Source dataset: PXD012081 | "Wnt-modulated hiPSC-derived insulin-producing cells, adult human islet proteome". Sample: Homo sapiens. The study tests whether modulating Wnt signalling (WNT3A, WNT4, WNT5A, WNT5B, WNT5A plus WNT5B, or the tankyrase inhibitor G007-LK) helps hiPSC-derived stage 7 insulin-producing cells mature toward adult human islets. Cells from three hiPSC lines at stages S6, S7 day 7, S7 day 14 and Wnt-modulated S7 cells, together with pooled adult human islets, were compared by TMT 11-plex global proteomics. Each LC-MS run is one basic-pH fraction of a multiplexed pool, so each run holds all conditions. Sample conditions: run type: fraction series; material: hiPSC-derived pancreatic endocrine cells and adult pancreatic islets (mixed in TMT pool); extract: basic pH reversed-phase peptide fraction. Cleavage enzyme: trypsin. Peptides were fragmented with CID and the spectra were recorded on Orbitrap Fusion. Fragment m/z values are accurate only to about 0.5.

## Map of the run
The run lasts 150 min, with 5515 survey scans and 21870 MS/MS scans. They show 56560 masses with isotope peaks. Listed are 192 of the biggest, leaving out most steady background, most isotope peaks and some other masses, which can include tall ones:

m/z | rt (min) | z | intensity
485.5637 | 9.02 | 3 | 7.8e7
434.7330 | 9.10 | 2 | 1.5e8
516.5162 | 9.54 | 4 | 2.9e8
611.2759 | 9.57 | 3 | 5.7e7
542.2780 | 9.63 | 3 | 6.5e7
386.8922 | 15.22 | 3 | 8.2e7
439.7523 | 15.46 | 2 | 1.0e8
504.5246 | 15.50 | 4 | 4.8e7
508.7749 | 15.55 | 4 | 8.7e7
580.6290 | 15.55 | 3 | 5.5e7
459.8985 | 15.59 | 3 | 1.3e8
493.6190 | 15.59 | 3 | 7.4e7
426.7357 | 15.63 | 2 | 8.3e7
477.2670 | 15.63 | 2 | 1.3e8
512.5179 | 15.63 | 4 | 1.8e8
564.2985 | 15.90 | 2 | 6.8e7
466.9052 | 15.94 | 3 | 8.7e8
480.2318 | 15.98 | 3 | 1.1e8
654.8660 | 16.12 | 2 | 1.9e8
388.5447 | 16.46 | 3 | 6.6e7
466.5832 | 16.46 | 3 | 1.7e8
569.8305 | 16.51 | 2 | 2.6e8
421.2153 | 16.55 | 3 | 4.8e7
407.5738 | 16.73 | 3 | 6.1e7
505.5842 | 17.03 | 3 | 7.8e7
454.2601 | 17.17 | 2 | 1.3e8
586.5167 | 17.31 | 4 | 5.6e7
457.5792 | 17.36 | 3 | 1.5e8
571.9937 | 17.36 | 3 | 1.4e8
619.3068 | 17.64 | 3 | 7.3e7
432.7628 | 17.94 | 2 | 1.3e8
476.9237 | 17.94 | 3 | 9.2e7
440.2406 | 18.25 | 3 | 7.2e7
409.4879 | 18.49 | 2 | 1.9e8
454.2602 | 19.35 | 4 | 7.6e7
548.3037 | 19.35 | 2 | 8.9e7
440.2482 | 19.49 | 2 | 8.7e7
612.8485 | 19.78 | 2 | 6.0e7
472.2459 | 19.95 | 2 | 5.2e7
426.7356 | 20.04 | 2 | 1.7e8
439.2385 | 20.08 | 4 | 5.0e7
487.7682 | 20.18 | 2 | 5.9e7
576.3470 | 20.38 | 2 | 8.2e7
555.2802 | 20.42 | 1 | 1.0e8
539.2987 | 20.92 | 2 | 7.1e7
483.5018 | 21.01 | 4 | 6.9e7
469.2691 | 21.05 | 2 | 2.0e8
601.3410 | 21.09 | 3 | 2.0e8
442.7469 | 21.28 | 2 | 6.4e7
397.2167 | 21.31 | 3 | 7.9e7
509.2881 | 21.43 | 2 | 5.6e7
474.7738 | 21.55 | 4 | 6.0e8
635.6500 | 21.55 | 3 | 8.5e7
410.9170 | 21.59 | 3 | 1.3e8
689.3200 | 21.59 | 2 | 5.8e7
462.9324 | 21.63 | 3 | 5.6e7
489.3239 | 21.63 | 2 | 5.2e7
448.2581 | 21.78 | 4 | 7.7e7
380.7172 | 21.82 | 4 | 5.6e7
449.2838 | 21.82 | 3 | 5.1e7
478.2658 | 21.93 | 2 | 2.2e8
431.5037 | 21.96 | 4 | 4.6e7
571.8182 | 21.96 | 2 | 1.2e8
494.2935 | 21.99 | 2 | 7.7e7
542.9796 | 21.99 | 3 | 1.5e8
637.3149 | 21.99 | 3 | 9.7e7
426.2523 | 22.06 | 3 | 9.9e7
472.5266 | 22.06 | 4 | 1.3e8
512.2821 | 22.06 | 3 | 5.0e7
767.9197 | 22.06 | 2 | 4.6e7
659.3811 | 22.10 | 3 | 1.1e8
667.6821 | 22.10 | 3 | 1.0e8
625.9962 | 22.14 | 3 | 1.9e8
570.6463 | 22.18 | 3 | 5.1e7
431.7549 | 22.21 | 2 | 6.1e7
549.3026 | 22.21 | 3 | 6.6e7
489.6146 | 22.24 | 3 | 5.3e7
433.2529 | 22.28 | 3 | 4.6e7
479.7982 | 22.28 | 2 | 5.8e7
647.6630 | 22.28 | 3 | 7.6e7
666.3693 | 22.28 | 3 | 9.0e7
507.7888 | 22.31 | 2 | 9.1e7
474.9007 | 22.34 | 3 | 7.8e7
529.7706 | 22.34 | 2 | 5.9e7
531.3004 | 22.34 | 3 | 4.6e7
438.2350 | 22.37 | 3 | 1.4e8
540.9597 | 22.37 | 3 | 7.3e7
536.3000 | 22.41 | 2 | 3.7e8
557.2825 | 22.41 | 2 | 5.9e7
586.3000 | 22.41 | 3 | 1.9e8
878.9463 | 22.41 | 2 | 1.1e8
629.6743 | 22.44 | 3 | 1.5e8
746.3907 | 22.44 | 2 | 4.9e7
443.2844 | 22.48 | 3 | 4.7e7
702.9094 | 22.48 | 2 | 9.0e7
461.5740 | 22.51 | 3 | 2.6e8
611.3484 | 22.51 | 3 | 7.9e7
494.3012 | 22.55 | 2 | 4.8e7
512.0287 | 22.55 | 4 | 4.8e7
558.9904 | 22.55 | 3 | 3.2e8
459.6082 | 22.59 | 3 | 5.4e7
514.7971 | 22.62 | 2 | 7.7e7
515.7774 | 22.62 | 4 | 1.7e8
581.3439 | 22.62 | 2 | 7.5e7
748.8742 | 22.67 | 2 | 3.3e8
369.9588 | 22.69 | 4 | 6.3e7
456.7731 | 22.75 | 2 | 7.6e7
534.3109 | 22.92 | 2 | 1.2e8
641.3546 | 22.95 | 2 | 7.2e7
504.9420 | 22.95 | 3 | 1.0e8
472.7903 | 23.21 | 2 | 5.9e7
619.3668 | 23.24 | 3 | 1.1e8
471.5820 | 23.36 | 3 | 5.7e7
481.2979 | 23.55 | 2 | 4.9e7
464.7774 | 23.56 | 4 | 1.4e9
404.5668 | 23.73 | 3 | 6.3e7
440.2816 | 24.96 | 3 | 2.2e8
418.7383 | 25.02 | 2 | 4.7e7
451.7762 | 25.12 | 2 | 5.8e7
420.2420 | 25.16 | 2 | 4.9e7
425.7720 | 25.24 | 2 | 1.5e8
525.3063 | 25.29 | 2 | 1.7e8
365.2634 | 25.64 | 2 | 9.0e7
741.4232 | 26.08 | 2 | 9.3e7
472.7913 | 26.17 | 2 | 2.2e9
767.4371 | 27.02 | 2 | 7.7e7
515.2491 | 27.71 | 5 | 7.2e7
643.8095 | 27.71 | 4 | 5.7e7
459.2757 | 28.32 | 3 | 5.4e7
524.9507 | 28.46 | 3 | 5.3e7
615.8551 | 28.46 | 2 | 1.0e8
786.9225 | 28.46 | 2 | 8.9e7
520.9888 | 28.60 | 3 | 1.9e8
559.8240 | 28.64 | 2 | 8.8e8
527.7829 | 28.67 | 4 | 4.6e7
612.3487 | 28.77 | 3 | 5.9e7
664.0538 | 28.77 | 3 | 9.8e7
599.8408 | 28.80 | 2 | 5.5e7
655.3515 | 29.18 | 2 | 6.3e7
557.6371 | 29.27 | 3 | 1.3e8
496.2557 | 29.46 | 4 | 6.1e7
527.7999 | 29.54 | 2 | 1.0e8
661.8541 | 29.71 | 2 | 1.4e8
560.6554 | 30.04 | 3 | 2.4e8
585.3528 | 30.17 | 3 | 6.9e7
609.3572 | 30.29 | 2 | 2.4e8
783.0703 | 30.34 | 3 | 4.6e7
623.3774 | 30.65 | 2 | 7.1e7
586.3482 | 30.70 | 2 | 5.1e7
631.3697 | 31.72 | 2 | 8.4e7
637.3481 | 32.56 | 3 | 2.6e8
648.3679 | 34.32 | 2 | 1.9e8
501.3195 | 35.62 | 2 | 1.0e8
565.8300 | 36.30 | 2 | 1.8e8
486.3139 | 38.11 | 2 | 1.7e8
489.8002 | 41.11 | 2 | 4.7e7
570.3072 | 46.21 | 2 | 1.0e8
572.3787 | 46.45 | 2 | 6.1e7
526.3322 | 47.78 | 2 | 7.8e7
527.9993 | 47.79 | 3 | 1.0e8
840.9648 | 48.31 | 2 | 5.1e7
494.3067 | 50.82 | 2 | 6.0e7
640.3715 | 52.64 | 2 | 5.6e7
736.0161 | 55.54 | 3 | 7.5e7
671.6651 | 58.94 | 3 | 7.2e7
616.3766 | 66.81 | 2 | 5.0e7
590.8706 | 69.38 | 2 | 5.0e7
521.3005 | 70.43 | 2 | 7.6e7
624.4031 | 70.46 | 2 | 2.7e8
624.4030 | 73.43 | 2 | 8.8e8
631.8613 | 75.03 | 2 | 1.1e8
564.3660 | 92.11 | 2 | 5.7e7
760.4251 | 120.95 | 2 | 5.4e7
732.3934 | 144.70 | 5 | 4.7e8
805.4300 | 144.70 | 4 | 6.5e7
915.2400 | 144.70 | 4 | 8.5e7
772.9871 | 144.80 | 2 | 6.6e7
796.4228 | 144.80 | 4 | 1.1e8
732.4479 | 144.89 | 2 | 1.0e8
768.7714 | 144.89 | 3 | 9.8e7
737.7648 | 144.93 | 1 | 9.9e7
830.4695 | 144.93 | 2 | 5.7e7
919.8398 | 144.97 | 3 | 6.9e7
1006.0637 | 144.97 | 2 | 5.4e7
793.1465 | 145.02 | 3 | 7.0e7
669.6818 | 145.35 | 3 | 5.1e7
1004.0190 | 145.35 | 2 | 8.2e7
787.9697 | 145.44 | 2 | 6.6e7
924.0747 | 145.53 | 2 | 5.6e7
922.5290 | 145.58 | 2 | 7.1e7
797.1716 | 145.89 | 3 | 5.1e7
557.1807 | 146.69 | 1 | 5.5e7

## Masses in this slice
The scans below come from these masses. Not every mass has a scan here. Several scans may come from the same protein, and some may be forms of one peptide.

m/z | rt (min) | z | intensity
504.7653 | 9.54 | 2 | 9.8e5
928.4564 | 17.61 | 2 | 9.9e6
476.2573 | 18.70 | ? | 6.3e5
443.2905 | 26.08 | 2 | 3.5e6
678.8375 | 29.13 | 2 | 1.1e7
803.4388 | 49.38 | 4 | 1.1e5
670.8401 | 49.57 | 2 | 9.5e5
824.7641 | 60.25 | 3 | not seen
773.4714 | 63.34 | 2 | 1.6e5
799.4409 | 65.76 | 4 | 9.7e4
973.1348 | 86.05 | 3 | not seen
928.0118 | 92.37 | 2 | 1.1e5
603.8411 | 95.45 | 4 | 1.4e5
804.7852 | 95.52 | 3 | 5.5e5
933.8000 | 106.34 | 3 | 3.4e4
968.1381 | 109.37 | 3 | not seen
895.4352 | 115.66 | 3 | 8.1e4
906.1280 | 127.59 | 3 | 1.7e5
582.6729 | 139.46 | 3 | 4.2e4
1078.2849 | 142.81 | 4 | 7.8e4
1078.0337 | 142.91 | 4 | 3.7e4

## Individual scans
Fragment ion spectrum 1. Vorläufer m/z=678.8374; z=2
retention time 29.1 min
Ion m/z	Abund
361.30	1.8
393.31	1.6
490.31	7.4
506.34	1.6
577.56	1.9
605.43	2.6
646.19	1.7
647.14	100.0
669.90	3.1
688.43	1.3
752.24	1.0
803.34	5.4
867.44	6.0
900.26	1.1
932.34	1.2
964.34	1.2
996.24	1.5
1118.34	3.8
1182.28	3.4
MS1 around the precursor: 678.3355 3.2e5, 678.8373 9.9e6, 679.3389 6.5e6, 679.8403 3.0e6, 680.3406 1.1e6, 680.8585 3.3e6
Proposed sequence: [TMT6plex]-YLVM[Oxidation]DEADR
Estimated confidence: 99%
Peak assignments: 490.31 y4 | 506.34 b2 | 605.43 b3 | 867.44 b5 | 669.90 precursor-H2O++

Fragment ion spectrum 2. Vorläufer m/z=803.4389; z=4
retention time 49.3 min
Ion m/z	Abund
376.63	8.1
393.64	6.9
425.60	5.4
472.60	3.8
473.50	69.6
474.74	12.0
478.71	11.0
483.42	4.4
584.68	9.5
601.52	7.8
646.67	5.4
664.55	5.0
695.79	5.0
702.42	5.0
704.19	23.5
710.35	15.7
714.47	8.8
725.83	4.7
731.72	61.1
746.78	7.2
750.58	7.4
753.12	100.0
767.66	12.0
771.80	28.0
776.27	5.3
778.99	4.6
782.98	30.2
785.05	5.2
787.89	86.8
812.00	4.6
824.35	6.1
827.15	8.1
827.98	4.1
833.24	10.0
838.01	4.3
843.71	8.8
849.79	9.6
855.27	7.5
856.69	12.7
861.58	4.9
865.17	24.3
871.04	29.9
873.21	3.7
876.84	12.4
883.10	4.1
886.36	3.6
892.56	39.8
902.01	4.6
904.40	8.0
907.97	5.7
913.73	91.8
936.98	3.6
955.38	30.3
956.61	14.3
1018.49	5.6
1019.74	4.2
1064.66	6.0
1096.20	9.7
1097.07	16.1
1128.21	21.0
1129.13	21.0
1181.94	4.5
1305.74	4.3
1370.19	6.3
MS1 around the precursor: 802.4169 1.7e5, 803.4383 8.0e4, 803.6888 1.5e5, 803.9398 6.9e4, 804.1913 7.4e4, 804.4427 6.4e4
Proposed sequence: [TMT6plex]-M[Oxidation]K[TMT6plex]DVYEK[TMT6plex]NPQM[Oxidation]GDPGSLQPK[TMT6plex]
Estimated confidence: 99%
Peak assignments: 376.63 y1 | 473.50 y2 | 601.52 y3 | 714.47 y4 | 955.38 y7 | 478.71 y7++ | 750.58 y12++ | 1181.94 y17++ | 849.79 b3 | 425.60 b3++ | 856.69 b8++ | 753.12 b13+++ | 833.24 b16+++ | 1305.74 b17++ | 871.04 b17+++ | 913.73 b18+++

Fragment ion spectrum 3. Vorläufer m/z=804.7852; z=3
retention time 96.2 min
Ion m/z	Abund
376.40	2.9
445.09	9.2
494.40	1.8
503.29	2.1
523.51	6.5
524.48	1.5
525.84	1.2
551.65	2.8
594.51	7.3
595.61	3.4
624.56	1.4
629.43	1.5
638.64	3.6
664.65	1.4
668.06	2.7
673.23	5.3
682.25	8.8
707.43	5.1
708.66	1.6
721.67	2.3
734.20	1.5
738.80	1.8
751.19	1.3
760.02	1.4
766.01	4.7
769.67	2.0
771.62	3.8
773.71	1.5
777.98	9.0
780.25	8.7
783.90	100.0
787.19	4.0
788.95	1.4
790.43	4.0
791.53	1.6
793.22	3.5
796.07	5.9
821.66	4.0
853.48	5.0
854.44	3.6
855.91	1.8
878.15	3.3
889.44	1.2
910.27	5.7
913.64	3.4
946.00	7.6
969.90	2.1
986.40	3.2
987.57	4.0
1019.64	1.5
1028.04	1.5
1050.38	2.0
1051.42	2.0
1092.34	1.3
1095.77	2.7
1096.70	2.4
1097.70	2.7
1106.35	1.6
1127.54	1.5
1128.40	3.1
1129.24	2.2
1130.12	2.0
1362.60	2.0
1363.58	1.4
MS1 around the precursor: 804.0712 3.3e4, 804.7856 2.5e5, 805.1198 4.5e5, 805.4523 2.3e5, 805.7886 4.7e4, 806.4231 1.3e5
Proposed sequence: [TMT6plex]-EGK[TMT6plex]DVNSSSPVM[Oxidation]LAFK[TMT6plex]
Estimated confidence: 99%
Peak assignments: 376.40 y1 | 594.51 y3 | 707.43 y4 | 445.09 b4++ | 987.57 b5 | 682.25 b9++ | 780.25 b11++ | 853.48 b12++ | 595.61 y3 iso1

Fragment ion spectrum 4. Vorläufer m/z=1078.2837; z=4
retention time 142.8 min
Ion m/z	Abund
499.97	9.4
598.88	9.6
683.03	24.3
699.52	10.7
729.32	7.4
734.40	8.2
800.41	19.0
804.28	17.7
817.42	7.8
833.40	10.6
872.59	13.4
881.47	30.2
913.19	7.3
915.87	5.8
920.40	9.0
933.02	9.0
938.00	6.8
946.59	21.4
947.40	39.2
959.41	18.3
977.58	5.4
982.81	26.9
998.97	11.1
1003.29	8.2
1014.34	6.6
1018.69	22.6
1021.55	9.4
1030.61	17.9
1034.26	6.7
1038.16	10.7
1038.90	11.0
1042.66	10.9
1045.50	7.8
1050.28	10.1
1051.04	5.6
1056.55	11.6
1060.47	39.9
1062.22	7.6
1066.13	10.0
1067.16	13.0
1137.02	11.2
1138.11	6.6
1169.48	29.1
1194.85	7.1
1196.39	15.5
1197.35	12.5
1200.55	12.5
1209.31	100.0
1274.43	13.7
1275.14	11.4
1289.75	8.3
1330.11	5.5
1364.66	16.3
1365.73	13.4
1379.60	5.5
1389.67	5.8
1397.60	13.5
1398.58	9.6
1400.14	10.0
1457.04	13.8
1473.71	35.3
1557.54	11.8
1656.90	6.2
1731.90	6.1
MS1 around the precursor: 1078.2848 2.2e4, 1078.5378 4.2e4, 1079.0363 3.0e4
Proposed sequence: [TMT6plex]-RPSYAPPPTPAPATQMPSTPGFVGYNPYSHLAYNNYR as its M+1 isotope
Estimated confidence: 70%
Lower-ranked matches: [TMT6plex]-RPSYAPPPTPAPATQMPSTPGFVGYN[Deamidated]PYSHLAYNNYR (confidence 15%)
Either deamidation, or the instrument picked a heavier isotope.
Peak assignments under the best match: 729.32 y5 | 800.41 y6 | 913.19 y7 | 1050.28 y8 | 1397.60 y11 | 699.52 y11++ | 1731.90 y14 | 915.87 y15++ | 1209.31 y21++ | 1274.43 y22++ | 1557.54 y28++ | 1137.02 y31+++ | 1169.48 y32+++ | 804.28 b5 | 499.97 b7++ | 1196.39 b9 | 598.88 b9++ | 1364.66 b11 | 683.03 b11++ | 817.42 b14++ | 881.47 b15++ | 947.40 b16++ | 1289.75 b23++ | 1400.14 b25++ | 1457.04 b26++ | 1379.60 y11-H2O | 1197.35 b9 iso1 | 1365.73 b11 iso1 | 1398.58 y11 iso1

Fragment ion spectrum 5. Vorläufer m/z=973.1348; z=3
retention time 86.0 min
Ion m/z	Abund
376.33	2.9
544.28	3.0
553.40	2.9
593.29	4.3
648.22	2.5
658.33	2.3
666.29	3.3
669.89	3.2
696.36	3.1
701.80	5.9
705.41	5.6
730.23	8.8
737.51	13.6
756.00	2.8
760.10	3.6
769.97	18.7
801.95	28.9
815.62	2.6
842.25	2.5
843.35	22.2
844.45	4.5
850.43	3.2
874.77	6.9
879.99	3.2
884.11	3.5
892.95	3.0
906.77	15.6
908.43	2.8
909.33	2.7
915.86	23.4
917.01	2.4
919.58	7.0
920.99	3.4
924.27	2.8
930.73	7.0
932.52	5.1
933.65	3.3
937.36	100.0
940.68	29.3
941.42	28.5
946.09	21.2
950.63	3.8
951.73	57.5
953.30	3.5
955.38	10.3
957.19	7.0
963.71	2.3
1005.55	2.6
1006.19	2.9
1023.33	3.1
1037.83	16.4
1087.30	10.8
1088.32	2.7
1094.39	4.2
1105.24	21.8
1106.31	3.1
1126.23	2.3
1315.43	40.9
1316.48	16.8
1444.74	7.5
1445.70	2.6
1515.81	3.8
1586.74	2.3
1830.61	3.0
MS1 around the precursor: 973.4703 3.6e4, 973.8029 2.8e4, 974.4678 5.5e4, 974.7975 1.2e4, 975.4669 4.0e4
Proposed sequence: [TMT6plex]-EAYHLPM[Oxidation]PM[Oxidation]AAEPLPSSSVSGEEAR
Estimated confidence: 99%
Peak assignments: 648.22 y6 | 1105.24 y11 | 1315.43 y13 | 658.33 y13++ | 1444.74 y14 | 1586.74 y16 | 1830.61 y18 | 915.86 y18++ | 1037.83 y20++ | 1094.39 y21++ | 593.29 b3 | 730.23 b4 | 843.35 b5 | 940.68 b6 | 666.29 b9++ | 701.80 b10++ | 737.51 b11++ | 801.95 b12++ | 850.43 b13++ | 955.38 b15++ | 769.97 y22-H2O+++ or y22-NH3+++ | 906.77 b14++ or y18-H2O++ | 1087.30 b7 or y11-H2O | 844.45 b5 iso1 | 1106.31 y11 iso1 | 1316.48 y13 iso1 | 1445.70 y14 iso1

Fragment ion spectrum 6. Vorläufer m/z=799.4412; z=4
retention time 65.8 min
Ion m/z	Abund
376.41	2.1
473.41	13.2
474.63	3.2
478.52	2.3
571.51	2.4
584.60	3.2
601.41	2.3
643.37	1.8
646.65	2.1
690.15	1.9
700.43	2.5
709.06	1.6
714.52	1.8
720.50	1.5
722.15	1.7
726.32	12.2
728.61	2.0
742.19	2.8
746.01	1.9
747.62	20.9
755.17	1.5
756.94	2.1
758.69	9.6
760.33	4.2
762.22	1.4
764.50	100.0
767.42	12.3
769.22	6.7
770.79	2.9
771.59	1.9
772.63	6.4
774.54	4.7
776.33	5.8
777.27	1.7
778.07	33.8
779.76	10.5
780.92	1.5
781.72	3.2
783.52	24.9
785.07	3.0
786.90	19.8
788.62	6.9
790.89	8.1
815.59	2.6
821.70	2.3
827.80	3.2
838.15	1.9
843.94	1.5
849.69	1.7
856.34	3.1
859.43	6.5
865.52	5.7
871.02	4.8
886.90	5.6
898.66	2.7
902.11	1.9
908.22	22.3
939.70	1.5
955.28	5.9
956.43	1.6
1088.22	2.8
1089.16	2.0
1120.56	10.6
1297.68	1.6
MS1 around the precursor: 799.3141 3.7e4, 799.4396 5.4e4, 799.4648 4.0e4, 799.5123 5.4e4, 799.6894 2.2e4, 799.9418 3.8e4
Against scan 2, the neutral mass is about 15.99 Da lighter. The peaks in common include that scan's y1, y2, y3 and y7++. Shifted by that mass, divided by the ion's charge: that scan's b13+++ to 747.62, b18+++ to 908.22.
Proposed sequence: [TMT6plex]-M[Oxidation]K[TMT6plex]DVYEK[TMT6plex]NPQMGDPGSLQPK[TMT6plex]
Estimated confidence: 95%
Peak assignments: 376.41 y1 | 473.41 y2 | 601.41 y3 | 478.52 y7++ | 1120.56 b13++ | 747.62 b13+++ | 779.76 b14+++ | 908.22 b18+++ | 783.52 y5-H2O

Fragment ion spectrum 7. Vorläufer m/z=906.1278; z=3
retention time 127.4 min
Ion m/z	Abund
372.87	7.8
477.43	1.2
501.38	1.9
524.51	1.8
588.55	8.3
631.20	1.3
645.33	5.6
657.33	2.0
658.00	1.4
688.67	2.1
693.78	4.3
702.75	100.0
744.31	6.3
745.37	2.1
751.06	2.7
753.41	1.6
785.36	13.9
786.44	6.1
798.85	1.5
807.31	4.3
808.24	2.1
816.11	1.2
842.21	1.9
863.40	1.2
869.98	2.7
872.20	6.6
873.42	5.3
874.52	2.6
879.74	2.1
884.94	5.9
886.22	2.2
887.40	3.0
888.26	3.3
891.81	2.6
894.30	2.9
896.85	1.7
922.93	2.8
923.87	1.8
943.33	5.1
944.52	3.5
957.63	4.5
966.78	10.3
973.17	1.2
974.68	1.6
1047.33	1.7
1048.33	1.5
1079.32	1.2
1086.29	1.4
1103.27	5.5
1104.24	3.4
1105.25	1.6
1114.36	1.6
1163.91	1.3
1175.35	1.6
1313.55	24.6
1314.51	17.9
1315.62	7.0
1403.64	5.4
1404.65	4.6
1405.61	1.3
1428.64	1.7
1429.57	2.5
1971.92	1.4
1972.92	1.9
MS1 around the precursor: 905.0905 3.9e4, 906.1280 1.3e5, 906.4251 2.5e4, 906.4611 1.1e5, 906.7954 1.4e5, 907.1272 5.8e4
Proposed sequence: [TMT6plex]-RDGADGFVQLDPLC[Carbamidomethyl]ASPGAAVGASR
Estimated confidence: 99%
Peak assignments: 785.36 y9 | 943.33 y11 | 1103.27 y12 | 1313.55 y14 | 657.33 y14++ | 1428.64 y15 | 884.94 y18++ | 1972.92 y20 | 744.31 b5 | 372.87 b5++ | 588.55 b9++ | 1403.64 b11 | 702.75 b11++ | 751.06 b12++ | 807.31 b13++ | 887.40 b14++ | 922.93 b15++ | 966.78 b16++ | 745.37 b5 iso1 | 786.44 y9 iso1 | 944.52 y11 iso1 | 1104.24 y12 iso1 | 1314.51 y14 iso1 | 1404.65 b11 iso1

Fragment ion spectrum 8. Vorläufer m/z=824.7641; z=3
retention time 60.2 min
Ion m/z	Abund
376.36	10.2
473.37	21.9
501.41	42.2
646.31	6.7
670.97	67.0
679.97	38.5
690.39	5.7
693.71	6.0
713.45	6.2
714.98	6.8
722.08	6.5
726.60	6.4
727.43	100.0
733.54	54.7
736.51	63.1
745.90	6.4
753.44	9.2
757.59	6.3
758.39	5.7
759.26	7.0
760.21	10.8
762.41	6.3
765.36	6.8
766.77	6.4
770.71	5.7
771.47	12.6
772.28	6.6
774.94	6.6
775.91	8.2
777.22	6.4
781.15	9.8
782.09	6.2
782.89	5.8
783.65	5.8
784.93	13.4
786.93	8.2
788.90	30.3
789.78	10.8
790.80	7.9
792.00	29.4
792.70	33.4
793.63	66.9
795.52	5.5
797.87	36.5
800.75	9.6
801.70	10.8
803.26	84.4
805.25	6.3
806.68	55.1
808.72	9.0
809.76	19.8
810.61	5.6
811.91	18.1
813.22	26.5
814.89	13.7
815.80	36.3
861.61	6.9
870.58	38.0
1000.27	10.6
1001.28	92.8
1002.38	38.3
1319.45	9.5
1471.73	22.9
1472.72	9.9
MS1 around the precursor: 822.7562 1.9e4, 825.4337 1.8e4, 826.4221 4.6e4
Proposed sequence: [TMT6plex]-APHAM[Oxidation]ISSC[Carbamidomethyl]GTIPGNPYPK[TMT6plex]
Estimated confidence: 99%
Peak assignments: 376.36 y1 | 473.37 y2 | 733.54 y4 | 501.41 y7++ | 760.21 y12++ | 753.44 b5 | 679.97 b11++ | 1471.73 b12 | 736.51 b12++ | 784.93 b13++ | 813.22 b14++ | 870.58 b15++ | 1000.27 b17++ | 670.97 b11-H2O++ | 727.43 b12-H2O++ | 775.91 b13-H2O++ | 861.61 b15-H2O++ | 1472.72 b12 iso1

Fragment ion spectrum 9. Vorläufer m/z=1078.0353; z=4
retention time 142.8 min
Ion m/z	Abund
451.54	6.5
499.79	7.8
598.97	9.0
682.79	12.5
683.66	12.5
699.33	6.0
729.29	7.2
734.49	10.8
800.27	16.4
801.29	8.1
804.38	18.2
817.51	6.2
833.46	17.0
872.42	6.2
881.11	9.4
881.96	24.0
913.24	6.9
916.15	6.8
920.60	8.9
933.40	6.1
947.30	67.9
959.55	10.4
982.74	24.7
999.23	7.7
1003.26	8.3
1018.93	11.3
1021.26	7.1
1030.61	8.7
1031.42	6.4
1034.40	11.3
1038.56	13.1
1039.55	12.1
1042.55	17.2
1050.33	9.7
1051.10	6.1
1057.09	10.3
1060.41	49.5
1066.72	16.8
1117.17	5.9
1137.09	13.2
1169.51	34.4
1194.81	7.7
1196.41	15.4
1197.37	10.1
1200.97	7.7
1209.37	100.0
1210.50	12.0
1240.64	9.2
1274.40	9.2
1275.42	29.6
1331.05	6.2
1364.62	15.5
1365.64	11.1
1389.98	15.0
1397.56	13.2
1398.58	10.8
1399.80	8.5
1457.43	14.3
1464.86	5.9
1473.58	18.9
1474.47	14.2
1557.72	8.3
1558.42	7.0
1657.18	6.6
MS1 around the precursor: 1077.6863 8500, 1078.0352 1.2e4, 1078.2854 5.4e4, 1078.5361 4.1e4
Proposed sequence: [TMT6plex]-RPSYAPPPTPAPATQMPSTPGFVGYNPYSHLAYNNYR
Estimated confidence: 99%
Peak assignments: 729.29 y5 | 800.27 y6 | 913.24 y7 | 1050.33 y8 | 1397.56 y11 | 699.33 y11++ | 1117.17 y19++ | 1209.37 y21++ | 1274.40 y22++ | 1473.58 y26++ | 982.74 y26+++ | 1557.72 y28++ | 1137.09 y31+++ | 1169.51 y32+++ | 804.38 b5 | 499.79 b7++ | 598.97 b9++ | 1364.62 b11 | 682.79 b11++ | 817.51 b14++ | 947.30 b16++ | 801.29 y6 iso1 | 1365.64 b11 iso1 | 1398.58 y11 iso1

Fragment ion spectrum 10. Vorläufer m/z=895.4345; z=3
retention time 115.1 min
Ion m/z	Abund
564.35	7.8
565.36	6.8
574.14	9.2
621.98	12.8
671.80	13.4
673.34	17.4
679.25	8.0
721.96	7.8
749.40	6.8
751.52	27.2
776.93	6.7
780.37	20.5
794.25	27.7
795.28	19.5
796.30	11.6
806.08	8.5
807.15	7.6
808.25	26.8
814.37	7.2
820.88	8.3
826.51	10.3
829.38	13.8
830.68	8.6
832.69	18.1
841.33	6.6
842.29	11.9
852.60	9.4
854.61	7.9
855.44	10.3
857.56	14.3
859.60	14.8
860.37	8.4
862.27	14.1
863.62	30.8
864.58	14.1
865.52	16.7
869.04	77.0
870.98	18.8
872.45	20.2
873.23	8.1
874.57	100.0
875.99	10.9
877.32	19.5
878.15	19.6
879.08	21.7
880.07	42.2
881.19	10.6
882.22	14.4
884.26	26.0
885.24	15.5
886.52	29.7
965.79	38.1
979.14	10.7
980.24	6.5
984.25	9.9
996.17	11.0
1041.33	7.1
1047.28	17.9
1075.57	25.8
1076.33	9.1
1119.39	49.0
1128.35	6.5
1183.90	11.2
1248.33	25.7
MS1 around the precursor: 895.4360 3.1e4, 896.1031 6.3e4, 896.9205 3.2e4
Proposed sequence: [Acetyl]-M[Oxidation]EESGYESVLC[Carbamidomethyl]VK[TMT6plex]PDVHVYR
Estimated confidence: 99%
Peak assignments: 673.34 y5 | 621.98 y8++ | 751.52 y10++ | 808.25 y11++ | 857.56 y12++ | 965.79 y14++ | 1075.57 y16++ | 1119.39 y17++ | 1183.90 y18++ | 1248.33 y19++ | 884.26 b7 | 721.96 b12++ | 574.14 y4 or b5-H2O | 1047.28 y15++ or b16-H2O++

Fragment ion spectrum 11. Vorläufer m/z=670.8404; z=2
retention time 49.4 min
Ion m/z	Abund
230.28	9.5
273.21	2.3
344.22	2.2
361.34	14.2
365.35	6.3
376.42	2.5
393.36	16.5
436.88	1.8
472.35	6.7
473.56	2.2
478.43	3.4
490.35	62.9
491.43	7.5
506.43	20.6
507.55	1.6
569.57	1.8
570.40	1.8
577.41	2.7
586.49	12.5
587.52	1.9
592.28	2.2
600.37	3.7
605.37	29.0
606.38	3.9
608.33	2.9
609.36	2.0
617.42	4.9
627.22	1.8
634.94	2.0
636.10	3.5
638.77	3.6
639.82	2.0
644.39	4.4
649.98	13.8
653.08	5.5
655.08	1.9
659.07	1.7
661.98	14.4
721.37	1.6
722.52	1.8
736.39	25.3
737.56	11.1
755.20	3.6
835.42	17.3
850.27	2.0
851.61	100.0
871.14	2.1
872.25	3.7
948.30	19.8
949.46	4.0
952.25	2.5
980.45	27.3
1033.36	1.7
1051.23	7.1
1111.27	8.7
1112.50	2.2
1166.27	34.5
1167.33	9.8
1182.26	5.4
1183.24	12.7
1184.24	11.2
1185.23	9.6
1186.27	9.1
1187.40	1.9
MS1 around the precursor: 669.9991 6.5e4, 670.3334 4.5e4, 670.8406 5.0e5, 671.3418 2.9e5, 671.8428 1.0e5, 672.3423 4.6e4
Against scan 1, the neutral mass is about 15.99 Da lighter. Recurring here: scan 1's b2 and y4. Moved by the same mass: scan 1's b5 to 851.61.
Proposed sequence: [TMT6plex]-YLVMDEADR
Estimated confidence: 99%
Peak assignments: 361.34 y3 | 490.35 y4 | 736.39 y6 | 835.42 y7 | 948.30 y8 | 393.36 b1 | 506.43 b2 | 851.61 b5 | 980.45 b6 | 273.21 y2-NH3 | 344.22 y3-NH3 | 472.35 y4-H2O | 365.35 a1 | 478.43 a2 | 577.41 a3 | 605.37 b3 or y5 | 661.98 precursor-H2O++ | 491.43 y4 iso1 | 507.55 b2 iso1 | 737.56 y6 iso1 | 949.46 y8 iso1

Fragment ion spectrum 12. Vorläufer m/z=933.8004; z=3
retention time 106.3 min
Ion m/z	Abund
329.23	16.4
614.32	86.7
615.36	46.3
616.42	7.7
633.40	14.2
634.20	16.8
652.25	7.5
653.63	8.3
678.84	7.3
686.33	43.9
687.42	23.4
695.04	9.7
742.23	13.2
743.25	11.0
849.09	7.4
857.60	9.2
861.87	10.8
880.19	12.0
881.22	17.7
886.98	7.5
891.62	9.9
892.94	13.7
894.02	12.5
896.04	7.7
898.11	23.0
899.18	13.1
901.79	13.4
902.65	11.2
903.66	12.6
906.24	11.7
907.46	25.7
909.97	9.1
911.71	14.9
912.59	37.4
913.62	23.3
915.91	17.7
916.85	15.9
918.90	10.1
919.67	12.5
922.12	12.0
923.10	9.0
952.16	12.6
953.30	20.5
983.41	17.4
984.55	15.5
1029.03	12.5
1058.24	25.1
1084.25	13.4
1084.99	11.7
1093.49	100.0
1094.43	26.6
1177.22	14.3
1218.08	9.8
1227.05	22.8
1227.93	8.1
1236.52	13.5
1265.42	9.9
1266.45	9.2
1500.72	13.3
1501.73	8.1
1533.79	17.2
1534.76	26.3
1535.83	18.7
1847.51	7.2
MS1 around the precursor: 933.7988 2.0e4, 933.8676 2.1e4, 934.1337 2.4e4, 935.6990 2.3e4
Proposed sequence: [TMT6plex]-QQSLPSLC[Carbamidomethyl]STSDPDTPLGAPSTPGR as its M+1 isotope
Estimated confidence: 75%
Lower-ranked matches: [TMT6plex]-Q[Deamidated]QSLPSLC[Carbamidomethyl]STSDPDTPLGAPSTPGR (confidence 10%)
Either deamidation, or the instrument picked a heavier isotope.
Peak assignments under the best match: 329.23 y3 | 614.32 y6 | 742.23 y8 | 633.40 y13++ | 686.33 b4 | 1533.79 b12 | 1029.03 b17++ | 1093.49 b19++ | 1084.25 b19-H2O++ | 615.36 y6 iso1 | 687.42 b4 iso1

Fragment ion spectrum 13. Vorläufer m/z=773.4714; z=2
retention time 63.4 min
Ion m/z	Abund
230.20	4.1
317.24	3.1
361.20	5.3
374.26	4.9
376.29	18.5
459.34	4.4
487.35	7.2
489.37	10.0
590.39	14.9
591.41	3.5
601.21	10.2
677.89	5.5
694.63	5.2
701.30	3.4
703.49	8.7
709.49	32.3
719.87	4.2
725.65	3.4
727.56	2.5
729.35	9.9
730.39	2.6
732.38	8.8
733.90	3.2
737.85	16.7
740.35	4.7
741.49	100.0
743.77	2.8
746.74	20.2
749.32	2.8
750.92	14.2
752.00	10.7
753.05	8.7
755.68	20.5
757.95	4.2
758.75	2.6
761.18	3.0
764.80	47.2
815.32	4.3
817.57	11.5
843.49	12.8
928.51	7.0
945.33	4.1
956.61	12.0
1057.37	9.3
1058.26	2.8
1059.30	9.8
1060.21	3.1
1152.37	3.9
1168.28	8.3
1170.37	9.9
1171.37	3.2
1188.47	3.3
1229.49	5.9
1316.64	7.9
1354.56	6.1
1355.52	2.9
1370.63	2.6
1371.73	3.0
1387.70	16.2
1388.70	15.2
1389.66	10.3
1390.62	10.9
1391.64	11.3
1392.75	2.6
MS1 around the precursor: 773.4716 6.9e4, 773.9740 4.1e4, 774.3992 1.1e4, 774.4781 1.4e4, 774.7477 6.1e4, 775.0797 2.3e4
Proposed sequence: [TMT6plex]-SGLNQNLTLK[TMT6plex]
Estimated confidence: 99%
Peak assignments: 376.29 y1 | 489.37 y2 | 590.39 y3 | 703.49 y4 | 817.57 y5 | 317.24 b1 | 374.26 b2 | 487.35 b3 | 601.21 b4 | 729.35 b5 | 843.49 b6 | 956.61 b7 | 1057.37 b8 | 459.34 a3 | 764.80 precursor-H2O++ | 591.41 y3 iso1 | 730.39 b5 iso1 | 1058.26 b8 iso1

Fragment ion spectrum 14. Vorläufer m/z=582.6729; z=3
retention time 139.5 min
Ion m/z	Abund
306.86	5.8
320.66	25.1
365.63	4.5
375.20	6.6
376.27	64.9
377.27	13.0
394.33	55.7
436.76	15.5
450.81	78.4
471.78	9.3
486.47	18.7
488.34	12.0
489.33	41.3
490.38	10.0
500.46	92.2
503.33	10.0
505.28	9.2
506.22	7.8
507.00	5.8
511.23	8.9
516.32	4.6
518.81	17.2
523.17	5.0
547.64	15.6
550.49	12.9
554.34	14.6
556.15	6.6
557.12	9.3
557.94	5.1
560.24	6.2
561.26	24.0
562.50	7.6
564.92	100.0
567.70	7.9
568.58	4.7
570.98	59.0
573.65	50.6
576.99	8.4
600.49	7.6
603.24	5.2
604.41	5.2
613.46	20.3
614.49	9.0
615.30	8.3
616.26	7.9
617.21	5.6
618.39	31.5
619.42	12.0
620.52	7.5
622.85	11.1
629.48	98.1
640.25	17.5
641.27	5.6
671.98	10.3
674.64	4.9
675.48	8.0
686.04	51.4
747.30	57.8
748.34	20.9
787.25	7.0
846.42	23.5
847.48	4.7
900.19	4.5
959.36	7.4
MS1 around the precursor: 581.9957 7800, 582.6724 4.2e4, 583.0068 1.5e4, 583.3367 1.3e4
Proposed sequence: [TMT6plex]-C[Carbamidomethyl]LHFLVEELK[TMT6plex]
Estimated confidence: 99%
Peak assignments: 376.27 y1 | 489.33 y2 | 618.39 y3 | 747.30 y4 | 846.42 y5 | 622.85 y8++ | 503.33 b2 | 640.25 b3 | 320.66 b3++ | 787.25 b4 | 394.33 b4++ | 450.81 b5++ | 500.46 b6++ | 564.92 b7++ | 629.48 b8++ | 686.04 b9++ | 613.46 y8-H2O++ | 576.99 precursor-H2O+++ | 377.27 y1 iso1 | 490.38 y2 iso1 | 619.42 y3 iso1 | 641.27 b3 iso1 | 748.34 y4 iso1 | 847.48 y5 iso1

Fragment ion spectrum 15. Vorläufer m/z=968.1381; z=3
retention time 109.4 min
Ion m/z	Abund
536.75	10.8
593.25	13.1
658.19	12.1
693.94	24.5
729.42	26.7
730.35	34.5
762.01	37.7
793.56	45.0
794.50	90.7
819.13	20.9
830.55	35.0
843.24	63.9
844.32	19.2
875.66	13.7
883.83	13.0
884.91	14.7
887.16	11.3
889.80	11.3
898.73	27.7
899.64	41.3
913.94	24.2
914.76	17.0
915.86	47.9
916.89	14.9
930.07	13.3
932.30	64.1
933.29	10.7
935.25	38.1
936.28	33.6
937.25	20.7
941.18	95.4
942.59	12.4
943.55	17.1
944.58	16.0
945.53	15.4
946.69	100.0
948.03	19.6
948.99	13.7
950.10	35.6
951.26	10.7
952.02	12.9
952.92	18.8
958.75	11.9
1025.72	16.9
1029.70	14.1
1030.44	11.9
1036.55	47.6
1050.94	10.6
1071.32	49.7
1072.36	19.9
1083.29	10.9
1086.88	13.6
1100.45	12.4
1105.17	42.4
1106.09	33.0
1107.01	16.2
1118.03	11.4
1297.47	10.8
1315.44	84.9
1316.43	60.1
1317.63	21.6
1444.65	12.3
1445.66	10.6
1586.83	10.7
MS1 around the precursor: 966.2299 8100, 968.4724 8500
Proposed sequence: [TMT6plex]-EAYHLPMPM[Oxidation]AAEPLPSSSVSGEEAR as its M+1 isotope
Estimated confidence: 75%
Lower-ranked matches: [TMT6plex]-EAYHLPMP[Oxidation]MAAEPLPSSSVSGEEAR as its M+1 isotope (confidence 5%); [TMT6plex]-EAYHLPM[Oxidation]PMAAEPLPSSSVSGEEAR as its M+1 isotope (confidence 5%)
The peaks do not settle the modification site.
Peak assignments under the best match: 1105.17 y11 | 1444.65 y14 | 915.86 y18++ | 1029.70 y20++ | 1086.88 y21++ | 593.25 b3 | 843.24 b5 | 1071.32 b7 | 693.94 b10++ | 729.42 b11++ | 898.73 b14++ | 889.80 b14-H2O++ | 658.19 y13++ or b9++ | 793.56 y16++ or b12++ | 1297.47 b9-H2O or y13-H2O | 1315.44 y13 or b9 | 844.32 b5 iso1 | 1072.36 b7 iso1 | 1106.09 y11 iso1 | 1445.66 y14 iso1

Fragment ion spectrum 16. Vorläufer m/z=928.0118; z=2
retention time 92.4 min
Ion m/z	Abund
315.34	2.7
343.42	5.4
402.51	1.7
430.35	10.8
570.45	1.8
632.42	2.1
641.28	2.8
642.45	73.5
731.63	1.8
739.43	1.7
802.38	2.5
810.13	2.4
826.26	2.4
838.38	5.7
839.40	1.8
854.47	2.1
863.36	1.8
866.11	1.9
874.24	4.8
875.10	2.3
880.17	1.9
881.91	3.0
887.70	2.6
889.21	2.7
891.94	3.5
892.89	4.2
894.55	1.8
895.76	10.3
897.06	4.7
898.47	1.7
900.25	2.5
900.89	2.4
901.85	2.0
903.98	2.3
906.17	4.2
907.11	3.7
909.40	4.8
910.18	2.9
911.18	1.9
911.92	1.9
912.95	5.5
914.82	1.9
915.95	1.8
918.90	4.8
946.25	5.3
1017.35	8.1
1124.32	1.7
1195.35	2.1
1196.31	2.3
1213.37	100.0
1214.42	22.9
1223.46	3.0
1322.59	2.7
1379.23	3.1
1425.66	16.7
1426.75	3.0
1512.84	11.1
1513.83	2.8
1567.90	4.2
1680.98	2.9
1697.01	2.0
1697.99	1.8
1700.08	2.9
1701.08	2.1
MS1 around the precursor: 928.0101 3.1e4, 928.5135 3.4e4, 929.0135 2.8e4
Proposed sequence: [TMT6plex]-LSPDPVAGSAVSQELR
Estimated confidence: 99%
Peak assignments: 632.42 y5 | 802.38 y7 | 889.21 y8 | 946.25 y9 | 1017.35 y10 | 1213.37 y12 | 1425.66 y14 | 1512.84 y15 | 430.35 b2 | 642.45 b4 | 838.38 b6 | 909.40 b7 | 1223.46 b11 | 1567.90 b14 | 1680.98 b15 | 315.34 a1 | 918.90 precursor-H2O++ | 839.40 b6 iso1 | 1214.42 y12 iso1 | 1426.75 y14 iso1 | 1513.83 y15 iso1

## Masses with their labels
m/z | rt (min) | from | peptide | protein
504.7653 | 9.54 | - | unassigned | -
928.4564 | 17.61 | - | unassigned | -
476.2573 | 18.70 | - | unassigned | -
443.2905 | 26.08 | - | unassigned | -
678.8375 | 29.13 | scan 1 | [TMT6plex]-YLVM[Oxidation]DEADR | DDX47
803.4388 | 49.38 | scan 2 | [TMT6plex]-M[Oxidation]K[TMT6plex]DVYEK[TMT6plex]NPQM[Oxidation]GDPGSLQPK[TMT6plex] | FNBP1L
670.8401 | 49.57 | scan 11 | [TMT6plex]-YLVMDEADR | DDX47
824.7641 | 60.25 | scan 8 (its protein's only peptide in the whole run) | [TMT6plex]-APHAM[Oxidation]ISSC[Carbamidomethyl]GTIPGNPYPK[TMT6plex] | PROSER1 (rests on one peptide)
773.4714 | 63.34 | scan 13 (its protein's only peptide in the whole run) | [TMT6plex]-SGLNQNLTLK[TMT6plex] | SYNE1 (rests on one peptide)
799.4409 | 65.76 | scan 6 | [TMT6plex]-M[Oxidation]K[TMT6plex]DVYEK[TMT6plex]NPQMGDPGSLQPK[TMT6plex] | FNBP1L
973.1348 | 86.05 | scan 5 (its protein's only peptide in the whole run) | [TMT6plex]-EAYHLPM[Oxidation]PM[Oxidation]AAEPLPSSSVSGEEAR | SETD1A (rests on one peptide)
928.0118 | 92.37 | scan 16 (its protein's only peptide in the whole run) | [TMT6plex]-LSPDPVAGSAVSQELR | WRAP53 (rests on one peptide)
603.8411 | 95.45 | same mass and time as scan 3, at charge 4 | [TMT6plex]-EGK[TMT6plex]DVNSSSPVM[Oxidation]LAFK[TMT6plex] | TSNAX
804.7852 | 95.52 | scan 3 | [TMT6plex]-EGK[TMT6plex]DVNSSSPVM[Oxidation]LAFK[TMT6plex] | TSNAX
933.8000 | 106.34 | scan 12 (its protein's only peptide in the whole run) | [TMT6plex]-QQSLPSLC[Carbamidomethyl]STSDPDTPLGAPSTPGR as its M+1 isotope (uncertain) | SHROOM3 (rests on one peptide)
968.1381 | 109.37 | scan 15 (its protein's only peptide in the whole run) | [TMT6plex]-EAYHLPMPM[Oxidation]AAEPLPSSSVSGEEAR as its M+1 isotope (site uncertain) | SETD1A (rests on one peptide)
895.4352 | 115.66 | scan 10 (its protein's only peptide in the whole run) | [Acetyl]-M[Oxidation]EESGYESVLC[Carbamidomethyl]VK[TMT6plex]PDVHVYR | NECAP2 (rests on one peptide)
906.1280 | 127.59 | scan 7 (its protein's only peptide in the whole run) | [TMT6plex]-RDGADGFVQLDPLC[Carbamidomethyl]ASPGAAVGASR | AFG2B (rests on one peptide)
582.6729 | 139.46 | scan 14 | [TMT6plex]-C[Carbamidomethyl]LHFLVEELK[TMT6plex] | MFN1
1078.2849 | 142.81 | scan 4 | [TMT6plex]-RPSYAPPPTPAPATQMPSTPGFVGYNPYSHLAYNNYR as its M+1 isotope (uncertain) | SMARCE1
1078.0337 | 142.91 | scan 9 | [TMT6plex]-RPSYAPPPTPAPATQMPSTPGFVGYNPYSHLAYNNYR | SMARCE1